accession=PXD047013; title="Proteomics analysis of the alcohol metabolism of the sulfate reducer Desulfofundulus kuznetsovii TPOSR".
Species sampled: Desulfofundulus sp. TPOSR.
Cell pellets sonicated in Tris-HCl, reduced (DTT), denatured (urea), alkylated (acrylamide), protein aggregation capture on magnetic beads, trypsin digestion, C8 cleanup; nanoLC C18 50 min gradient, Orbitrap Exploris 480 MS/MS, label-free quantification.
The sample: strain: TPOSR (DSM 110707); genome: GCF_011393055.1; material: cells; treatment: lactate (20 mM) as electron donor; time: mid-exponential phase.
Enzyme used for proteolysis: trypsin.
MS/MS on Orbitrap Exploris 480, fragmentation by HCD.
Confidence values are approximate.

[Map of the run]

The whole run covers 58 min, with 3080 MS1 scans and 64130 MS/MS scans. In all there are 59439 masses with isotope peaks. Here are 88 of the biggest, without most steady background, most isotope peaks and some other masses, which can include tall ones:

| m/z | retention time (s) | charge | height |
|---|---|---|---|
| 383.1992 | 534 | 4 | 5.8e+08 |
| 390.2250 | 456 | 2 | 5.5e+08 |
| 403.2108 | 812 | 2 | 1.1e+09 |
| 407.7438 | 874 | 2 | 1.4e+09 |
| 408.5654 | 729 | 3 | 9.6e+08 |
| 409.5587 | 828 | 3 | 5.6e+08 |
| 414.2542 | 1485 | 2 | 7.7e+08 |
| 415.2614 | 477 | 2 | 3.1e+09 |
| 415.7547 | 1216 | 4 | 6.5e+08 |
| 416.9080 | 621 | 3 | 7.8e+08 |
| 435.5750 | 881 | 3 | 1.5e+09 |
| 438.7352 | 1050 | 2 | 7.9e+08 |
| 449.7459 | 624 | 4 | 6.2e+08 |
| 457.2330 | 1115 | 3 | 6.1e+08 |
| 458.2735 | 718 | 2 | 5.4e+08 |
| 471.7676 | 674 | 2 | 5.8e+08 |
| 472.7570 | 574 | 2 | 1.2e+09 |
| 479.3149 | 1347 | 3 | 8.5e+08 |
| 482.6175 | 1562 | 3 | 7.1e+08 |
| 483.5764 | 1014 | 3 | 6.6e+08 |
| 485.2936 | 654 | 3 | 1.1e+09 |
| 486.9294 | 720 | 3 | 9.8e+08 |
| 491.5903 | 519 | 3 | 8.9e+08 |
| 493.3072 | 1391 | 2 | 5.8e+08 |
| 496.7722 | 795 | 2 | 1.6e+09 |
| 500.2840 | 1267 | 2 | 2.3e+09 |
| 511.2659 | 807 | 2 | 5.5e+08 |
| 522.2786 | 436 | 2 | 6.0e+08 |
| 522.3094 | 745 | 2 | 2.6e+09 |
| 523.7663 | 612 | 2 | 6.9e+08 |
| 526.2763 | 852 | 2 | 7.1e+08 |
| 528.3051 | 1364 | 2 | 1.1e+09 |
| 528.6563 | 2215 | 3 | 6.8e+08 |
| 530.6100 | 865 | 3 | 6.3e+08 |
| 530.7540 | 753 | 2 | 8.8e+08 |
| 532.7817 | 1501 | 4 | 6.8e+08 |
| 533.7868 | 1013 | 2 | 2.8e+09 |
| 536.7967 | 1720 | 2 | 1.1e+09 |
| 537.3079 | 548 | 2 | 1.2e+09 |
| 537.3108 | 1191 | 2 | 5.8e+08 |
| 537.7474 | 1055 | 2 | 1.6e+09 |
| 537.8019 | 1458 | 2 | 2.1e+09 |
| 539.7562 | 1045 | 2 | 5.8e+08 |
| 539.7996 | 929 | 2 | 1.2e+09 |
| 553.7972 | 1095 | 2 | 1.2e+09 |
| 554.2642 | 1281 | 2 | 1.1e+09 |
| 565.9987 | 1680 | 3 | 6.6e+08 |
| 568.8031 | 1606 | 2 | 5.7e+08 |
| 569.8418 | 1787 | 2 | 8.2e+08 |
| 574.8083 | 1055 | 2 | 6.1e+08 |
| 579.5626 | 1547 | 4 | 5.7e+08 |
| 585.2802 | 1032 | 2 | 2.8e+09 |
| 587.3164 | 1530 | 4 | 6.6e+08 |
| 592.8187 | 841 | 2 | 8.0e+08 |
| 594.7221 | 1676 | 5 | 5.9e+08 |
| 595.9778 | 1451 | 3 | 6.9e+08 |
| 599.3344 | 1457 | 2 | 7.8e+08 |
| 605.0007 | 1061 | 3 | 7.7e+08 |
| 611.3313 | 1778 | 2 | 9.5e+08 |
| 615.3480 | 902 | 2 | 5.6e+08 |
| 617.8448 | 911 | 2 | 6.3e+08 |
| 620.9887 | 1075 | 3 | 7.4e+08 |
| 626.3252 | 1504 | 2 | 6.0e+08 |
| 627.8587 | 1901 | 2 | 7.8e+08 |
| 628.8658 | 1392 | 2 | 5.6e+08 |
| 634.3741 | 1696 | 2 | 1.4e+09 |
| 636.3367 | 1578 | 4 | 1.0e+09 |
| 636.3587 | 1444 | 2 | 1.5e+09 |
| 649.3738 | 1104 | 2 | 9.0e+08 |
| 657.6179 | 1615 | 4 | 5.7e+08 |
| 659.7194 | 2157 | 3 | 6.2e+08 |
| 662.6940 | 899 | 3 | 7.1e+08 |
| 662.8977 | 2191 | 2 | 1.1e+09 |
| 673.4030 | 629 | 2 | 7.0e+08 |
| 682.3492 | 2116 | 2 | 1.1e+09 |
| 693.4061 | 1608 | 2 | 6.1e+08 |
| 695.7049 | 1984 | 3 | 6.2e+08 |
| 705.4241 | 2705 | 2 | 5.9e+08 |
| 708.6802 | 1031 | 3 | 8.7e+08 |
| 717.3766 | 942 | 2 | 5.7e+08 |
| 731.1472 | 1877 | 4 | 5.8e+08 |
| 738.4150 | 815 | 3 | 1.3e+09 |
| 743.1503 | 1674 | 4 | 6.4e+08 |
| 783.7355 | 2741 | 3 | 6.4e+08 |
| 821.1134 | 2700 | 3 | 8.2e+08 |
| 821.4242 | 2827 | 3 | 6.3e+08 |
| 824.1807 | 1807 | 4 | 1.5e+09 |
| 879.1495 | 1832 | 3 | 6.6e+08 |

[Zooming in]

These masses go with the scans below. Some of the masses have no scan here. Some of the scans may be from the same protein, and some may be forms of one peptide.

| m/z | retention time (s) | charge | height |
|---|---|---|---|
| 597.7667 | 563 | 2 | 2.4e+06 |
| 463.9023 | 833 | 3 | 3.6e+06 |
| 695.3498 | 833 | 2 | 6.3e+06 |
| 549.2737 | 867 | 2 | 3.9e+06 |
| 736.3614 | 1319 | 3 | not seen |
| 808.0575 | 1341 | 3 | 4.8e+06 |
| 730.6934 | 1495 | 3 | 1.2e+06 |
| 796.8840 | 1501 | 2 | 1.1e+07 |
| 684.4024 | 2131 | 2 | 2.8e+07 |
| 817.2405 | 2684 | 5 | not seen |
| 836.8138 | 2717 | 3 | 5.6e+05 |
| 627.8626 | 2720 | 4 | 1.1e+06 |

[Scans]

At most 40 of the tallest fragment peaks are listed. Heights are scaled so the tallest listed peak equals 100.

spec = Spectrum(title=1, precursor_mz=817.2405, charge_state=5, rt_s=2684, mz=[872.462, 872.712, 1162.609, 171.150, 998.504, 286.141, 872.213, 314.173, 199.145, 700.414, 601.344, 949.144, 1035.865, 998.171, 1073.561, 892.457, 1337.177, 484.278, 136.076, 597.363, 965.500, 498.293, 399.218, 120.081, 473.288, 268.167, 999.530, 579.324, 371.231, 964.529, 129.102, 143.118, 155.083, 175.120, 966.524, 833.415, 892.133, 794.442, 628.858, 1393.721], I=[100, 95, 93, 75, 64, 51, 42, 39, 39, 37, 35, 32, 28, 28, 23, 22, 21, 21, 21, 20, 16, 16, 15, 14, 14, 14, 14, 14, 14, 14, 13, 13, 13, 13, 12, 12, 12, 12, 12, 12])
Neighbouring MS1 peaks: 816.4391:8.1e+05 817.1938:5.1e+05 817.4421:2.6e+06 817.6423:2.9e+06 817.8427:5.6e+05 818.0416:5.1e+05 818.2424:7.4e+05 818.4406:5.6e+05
Ranked matches:
* VVDLGIPGILLFGIPREKDETAREAYDDEGIVQQAVR [strong]
Interpreted peaks:
175.120: y1
473.288: y4
601.344: y5
700.414: y6
949.144: y25+++
998.171: y26+++
1035.865: y27+++
1073.561: y28+++
1162.609: y31+++
199.145: b2
314.173: b3
484.278: b5
597.363: b6
171.150: a2
155.083: int PG
268.167: int GIP
286.141: int DLG
120.081: immonium F
136.076: immonium Y
998.504: y26+++ isotope

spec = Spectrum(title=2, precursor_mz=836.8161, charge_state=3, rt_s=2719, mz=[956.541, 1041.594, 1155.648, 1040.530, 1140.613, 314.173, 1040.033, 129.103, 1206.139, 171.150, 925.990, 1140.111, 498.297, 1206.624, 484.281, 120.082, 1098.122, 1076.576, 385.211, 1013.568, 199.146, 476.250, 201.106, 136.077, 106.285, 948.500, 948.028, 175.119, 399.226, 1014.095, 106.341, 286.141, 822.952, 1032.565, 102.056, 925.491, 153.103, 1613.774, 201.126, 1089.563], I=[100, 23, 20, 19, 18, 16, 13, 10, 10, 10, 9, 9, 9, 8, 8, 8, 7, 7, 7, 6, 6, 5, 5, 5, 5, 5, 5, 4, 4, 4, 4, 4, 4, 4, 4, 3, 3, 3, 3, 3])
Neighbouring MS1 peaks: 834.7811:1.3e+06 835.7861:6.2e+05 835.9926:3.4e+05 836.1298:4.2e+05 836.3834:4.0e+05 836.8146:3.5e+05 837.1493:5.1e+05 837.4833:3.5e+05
Relative to scan 1, this peptide measures about 1573.74 Da lighter. Recurring here: that scan's b2, b3, b5 and y1.
Ranked matches:
* VVDLGIPGILLFGIPREKDETAR [strong]
Interpreted peaks:
175.119: y1
476.250: y4
822.952: y14++
956.541: y17++
1041.594: y19++
1098.122: y20++
1155.648: y21++
199.146: b2
314.173: b3
484.281: b5
948.028: y17-NH3++
171.150: a2
286.141: int DLG
385.211: int VDLG
399.226: int DLGI
102.056: immonium E
120.082: immonium F

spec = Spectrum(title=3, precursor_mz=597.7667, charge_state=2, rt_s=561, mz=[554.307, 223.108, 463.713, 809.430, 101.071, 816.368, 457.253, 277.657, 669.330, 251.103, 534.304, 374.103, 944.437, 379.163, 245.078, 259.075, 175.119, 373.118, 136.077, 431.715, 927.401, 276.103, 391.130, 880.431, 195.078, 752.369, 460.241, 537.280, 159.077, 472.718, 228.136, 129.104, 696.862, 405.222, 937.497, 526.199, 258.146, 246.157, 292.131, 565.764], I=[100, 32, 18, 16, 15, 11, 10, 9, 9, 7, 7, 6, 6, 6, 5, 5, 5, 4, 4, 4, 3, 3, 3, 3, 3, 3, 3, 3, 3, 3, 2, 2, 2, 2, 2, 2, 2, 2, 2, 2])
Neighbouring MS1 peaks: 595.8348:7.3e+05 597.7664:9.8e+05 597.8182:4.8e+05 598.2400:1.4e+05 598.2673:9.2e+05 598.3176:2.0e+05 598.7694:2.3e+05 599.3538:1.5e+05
Ranked matches:
* SYQM[Oxidation]DPPNAR [very strong]
Interpreted peaks:
175.119: y1
246.157: y2
457.253: y4
554.307: y5
277.657: y5++
669.330: y6
816.368: y7
944.437: y8
472.718: y8++
251.103: b2
379.163: b3
526.199: b4
537.280: y5-NH3
752.369: y7-CH4SO
880.431: y8-CH4SO
927.401: y8-NH3
463.713: y8-H2O++
223.108: a2
565.764: prec-CH4SO++
276.103: int QM[Oxidation]
292.131: int YQ
391.130: int QM[Oxidation]D
101.071: immonium Q
136.077: immonium Y

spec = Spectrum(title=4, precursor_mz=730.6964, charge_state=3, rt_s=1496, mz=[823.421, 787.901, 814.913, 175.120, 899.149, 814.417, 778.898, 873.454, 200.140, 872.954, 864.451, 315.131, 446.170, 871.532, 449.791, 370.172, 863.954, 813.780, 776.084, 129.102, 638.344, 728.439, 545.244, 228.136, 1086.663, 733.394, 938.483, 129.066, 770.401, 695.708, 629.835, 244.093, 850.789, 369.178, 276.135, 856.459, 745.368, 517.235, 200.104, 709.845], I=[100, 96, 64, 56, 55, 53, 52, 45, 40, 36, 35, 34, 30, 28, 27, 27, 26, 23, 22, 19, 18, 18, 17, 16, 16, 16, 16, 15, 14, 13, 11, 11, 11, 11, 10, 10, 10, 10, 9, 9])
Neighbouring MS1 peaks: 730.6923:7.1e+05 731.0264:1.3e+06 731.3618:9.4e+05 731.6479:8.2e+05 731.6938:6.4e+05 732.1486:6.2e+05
Ranked matches:
* AGADMVAPSDMMDGRVAAIRR [strong]
Interpreted peaks:
175.120: y1
449.791: y8++
638.344: y11++
787.901: y14++
823.421: y15++
872.954: y16++
938.483: y17++
129.066: b2
200.104: b3
315.131: b4
446.170: b5
545.244: b6
629.835: y11-NH3++
778.898: y14-H2O++
814.417: y15-H2O++
814.913: y15-NH3++
863.954: y16-H2O++
244.093: int GAD
864.451: y16-H2O++ isotope
873.454: y16++ isotope

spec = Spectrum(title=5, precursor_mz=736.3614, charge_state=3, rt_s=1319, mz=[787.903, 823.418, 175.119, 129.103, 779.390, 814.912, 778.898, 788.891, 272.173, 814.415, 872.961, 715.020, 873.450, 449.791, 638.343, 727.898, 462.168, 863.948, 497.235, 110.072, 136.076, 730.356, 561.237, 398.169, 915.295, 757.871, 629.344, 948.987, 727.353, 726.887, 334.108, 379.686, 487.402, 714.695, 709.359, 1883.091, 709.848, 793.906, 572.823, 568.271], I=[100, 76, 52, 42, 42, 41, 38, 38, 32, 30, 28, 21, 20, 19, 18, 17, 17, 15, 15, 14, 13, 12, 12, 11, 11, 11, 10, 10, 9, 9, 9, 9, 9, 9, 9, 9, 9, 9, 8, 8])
Ranked matches:
* AGADM[Oxidation]VAPSDMMDGRVAAIRR via the M+1 peak [strong]
Interpreted peaks:
175.119: y1
449.791: y8++
572.823: y10++
638.343: y11++
787.903: y14++
823.418: y15++
872.961: y16++
462.168: b5
561.237: b6
629.344: y11-H2O++
778.898: y14-H2O++
779.390: y14-NH3++
814.415: y15-H2O++
814.912: y15-NH3++
863.948: y16-H2O++
398.169: b5-CH4SO
497.235: b6-CH4SO
568.271: b7-CH4SO
714.695: prec-CH4SO+++
730.356: prec-NH3+++
334.108: int ADM[Oxidation]

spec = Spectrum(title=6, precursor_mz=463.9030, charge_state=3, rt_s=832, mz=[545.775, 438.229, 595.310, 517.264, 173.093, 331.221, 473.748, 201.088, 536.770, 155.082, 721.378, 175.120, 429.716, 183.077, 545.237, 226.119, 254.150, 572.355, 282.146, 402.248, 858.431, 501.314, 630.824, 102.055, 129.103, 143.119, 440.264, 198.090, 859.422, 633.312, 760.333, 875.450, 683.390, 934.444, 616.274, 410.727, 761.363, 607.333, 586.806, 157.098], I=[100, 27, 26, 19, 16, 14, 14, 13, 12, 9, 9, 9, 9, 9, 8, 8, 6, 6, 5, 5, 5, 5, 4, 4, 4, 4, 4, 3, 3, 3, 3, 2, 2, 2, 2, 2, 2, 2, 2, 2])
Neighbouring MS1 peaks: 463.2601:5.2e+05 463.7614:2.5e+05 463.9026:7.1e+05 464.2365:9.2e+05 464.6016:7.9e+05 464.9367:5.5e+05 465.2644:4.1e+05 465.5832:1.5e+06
Ranked matches:
* EAVGSAPQFGDRR [very strong]
Interpreted peaks:
175.120: y1
331.221: y2
875.450: y7
438.229: y7++
473.748: y8++
517.264: y9++
545.775: y10++
595.310: y11++
630.824: y12++
201.088: b2
633.312: y5-NH3
858.431: y7-NH3
429.716: y7-NH3++
536.770: y10-H2O++
183.077: b2-H2O
282.146: b3-H2O
102.055: a1
173.093: a2
129.103: int VG-CO
157.098: int VG
226.119: int PQ
545.237: int PQFGD

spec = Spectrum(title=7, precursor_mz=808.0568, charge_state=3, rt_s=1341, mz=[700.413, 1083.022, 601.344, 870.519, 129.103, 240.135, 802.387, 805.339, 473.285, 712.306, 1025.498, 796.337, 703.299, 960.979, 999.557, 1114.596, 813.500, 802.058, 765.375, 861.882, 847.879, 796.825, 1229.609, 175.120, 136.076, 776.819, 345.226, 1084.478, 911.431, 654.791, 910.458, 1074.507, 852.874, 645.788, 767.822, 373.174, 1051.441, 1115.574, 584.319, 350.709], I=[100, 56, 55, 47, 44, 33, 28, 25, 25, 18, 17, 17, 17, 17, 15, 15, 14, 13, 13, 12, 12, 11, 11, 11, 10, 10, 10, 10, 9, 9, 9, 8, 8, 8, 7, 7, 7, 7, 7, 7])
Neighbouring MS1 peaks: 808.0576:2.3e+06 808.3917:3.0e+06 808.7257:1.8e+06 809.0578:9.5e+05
Compared with scan 1, this peptide measures about 1660.02 Da lighter. Recurring here: scan 1's y1, y4, y5 and y6.
Ranked matches:
* EKDETAREAYDDEGIVQQAVR [very strong]
Interpreted peaks:
175.120: y1
345.226: y3
473.285: y4
601.344: y5
700.413: y6
350.709: y6++
813.500: y7
870.519: y8
999.557: y9
1114.596: y10
1229.609: y11
910.458: y16++
960.979: y17++
1025.498: y18++
1083.022: y19++
373.174: b3
654.791: b11++
712.306: b12++
776.819: b13++
805.339: b14++
861.882: b15++
584.319: y5-NH3
1074.507: y19-NH3++
240.135: b2-H2O
645.788: b11-H2O++
703.299: b12-H2O++
767.822: b13-H2O++
796.337: b14-H2O++
796.825: b14-NH3++
852.874: b15-H2O++
802.058: prec-H2O+++
802.387: prec-NH3+++
136.076: immonium Y

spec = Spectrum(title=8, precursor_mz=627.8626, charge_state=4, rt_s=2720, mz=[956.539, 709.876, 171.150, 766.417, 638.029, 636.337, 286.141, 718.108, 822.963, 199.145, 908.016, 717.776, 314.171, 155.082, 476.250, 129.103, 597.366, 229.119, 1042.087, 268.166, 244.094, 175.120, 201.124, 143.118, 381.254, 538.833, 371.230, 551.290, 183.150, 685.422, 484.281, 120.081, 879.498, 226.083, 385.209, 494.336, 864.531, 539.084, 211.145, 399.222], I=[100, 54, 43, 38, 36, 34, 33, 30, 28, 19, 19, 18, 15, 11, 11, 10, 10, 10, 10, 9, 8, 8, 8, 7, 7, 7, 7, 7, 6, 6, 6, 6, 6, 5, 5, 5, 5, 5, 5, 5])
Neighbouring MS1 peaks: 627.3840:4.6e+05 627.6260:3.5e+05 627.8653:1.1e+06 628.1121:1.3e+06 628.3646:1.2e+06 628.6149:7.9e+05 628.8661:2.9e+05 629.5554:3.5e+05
Same neutral mass as scan 2, at another charge and at about the same time. Shared peaks include scan 2's b2, b3, b5, y1, y4, y14++ and y17++.
Ranked matches:
* VVDLGIPGILLFGIPREKDETAR [very strong]
Interpreted peaks:
175.120: y1
476.250: y4
551.290: y9++
636.337: y11++
709.876: y12++
766.417: y13++
822.963: y14++
879.498: y15++
908.016: y16++
956.539: y17++
638.029: y17+++
199.145: b2
314.171: b3
484.281: b5
597.366: b6
864.531: b9
171.150: a2
155.082: int PG
183.150: int IP-CO
201.124: int DL-CO
211.145: int IP
229.119: int DL
268.166: int GIP
286.141: int DLG
381.254: int LGIP
385.209: int VDLG
494.336: int PGILL
120.081: immonium F

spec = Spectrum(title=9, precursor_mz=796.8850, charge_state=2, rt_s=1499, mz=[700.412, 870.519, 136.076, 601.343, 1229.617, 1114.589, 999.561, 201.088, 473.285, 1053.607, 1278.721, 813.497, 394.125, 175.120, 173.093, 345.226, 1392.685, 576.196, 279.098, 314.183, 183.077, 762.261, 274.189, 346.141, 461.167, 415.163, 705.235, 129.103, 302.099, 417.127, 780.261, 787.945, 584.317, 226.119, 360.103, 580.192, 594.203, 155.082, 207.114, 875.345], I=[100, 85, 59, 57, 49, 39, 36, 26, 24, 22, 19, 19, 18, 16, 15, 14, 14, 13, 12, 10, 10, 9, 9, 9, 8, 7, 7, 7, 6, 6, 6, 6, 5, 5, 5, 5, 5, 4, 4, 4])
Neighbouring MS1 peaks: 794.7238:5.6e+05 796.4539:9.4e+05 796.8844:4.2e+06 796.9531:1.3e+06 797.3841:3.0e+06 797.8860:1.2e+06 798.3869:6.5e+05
Against scan 7, this peptide measures about 829.39 Da lighter. Recurring here: scan 7's y4, y5, y6, y7, y8, y9, y10 and y11.
Ranked matches:
* EAYDDEGIVQQAVR [very strong]
Interpreted peaks:
175.120: y1
274.189: y2
345.226: y3
473.285: y4
601.343: y5
700.412: y6
813.497: y7
870.519: y8
999.561: y9
1114.589: y10
1229.617: y11
1392.685: y12
201.088: b2
594.203: b5
584.317: y5-NH3
183.077: b2-H2O
346.141: b3-H2O
461.167: b4-H2O
576.196: b5-H2O
705.235: b6-H2O
762.261: b7-H2O
875.345: b8-H2O
173.093: a2
279.098: int YD
302.099: int DEG
360.103: int DDE
394.125: int YDD
417.127: int DDEG
136.076: immonium Y

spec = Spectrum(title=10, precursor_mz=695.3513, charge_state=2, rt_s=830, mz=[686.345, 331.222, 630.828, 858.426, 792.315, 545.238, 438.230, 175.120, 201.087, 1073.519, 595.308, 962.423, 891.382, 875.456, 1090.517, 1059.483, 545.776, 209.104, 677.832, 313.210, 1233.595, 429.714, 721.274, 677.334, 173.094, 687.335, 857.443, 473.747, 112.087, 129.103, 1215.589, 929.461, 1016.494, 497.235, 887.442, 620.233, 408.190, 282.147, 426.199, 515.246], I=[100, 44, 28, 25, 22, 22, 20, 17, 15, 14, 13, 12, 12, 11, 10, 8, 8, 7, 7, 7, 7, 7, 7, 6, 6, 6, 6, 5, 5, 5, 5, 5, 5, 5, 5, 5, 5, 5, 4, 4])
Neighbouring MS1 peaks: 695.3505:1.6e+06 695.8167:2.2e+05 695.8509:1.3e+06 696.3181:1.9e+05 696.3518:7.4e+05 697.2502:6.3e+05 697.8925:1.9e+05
The same neutral mass as scan 6, in a different charge state and at about the same time. Recurring here: scan 6's y1, y2, y7, y7++, y8++, y10++, y11++ and y12++.
Ranked matches:
* EAVGSAPQFGDRR [very strong]
Interpreted peaks:
175.120: y1
331.222: y2
875.456: y7
438.230: y7++
473.747: y8++
545.776: y10++
595.308: y11++
630.828: y12++
201.087: b2
515.246: b6
887.442: b9
1059.483: b11
1215.589: b12
313.210: y2-H2O
857.443: y7-H2O
858.426: y7-NH3
429.714: y7-NH3++
929.461: y8-NH3
1016.494: y9-NH3
1073.519: y10-NH3
282.147: b3-H2O
426.199: b5-H2O
497.235: b6-H2O
173.094: a2
686.345: prec-H2O++
545.238: int PQFGD
112.087: immonium R-NH3

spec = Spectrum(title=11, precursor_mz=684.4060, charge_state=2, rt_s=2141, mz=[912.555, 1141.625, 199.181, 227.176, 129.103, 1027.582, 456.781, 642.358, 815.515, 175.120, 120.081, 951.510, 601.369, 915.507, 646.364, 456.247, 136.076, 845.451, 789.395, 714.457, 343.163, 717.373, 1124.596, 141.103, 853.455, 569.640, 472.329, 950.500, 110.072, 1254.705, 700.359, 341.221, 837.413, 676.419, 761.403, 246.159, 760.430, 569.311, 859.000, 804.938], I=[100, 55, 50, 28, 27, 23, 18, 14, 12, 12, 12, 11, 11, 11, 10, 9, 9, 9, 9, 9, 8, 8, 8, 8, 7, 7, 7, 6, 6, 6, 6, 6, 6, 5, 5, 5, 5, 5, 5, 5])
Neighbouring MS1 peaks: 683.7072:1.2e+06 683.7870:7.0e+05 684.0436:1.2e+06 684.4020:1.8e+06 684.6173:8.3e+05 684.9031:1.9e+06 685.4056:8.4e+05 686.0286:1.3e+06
Ranked matches:
* ILNDPTLELLAR [strong]
Interpreted peaks:
175.120: y1
246.159: y2
472.329: y4
601.369: y5
714.457: y6
912.555: y8
456.781: y8++
1027.582: y9
1141.625: y10
1254.705: y11
227.176: b2
341.221: b3
456.247: b4
1124.596: y10-NH3
199.181: a2
343.163: int LND

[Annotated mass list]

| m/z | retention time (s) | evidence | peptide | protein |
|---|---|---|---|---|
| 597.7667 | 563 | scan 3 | SYQM[Oxidation]DPPNAR | Delta-aminolevulinic acid dehydratase (A0A1M6L797) |
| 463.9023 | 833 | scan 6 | EAVGSAPQFGDRR | Delta-aminolevulinic acid dehydratase (A0A1M6L797) |
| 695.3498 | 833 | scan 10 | EAVGSAPQFGDRR | Delta-aminolevulinic acid dehydratase (A0A1M6L797) |
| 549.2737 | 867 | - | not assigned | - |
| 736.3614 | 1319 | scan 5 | AGADM[Oxidation]VAPSDMMDGRVAAIRR via the M+1 peak | Delta-aminolevulinic acid dehydratase (A0A1M6L797) |
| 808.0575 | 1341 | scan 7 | EKDETAREAYDDEGIVQQAVR | Delta-aminolevulinic acid dehydratase (A0A1M6L797) |
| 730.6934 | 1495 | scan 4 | AGADMVAPSDMMDGRVAAIRR | Delta-aminolevulinic acid dehydratase (A0A1M6L797) |
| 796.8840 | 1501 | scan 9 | EAYDDEGIVQQAVR | Delta-aminolevulinic acid dehydratase (A0A1M6L797) |
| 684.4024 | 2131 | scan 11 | ILNDPTLELLAR | Delta-aminolevulinic acid dehydratase (A0A1M6L797) |
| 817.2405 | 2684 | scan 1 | VVDLGIPGILLFGIPREKDETAREAYDDEGIVQQAVR | Delta-aminolevulinic acid dehydratase (A0A1M6L797) |
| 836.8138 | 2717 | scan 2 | VVDLGIPGILLFGIPREKDETAR | Delta-aminolevulinic acid dehydratase (A0A1M6L797) |
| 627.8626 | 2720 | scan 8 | VVDLGIPGILLFGIPREKDETAR | Delta-aminolevulinic acid dehydratase (A0A1M6L797) |

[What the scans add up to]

- Scans 1, 2, 3, 4, 5, 6, 7, 8, 9, 10 and 11: 8 peptides of Delta-aminolevulinic acid dehydratase (SAMN02745219_03070, A0A1M6L797, Desulfofundulus thermosubterraneus). These scans cover residues 68-104, 138-149, 157-177 and 206-228 of its 325 residues.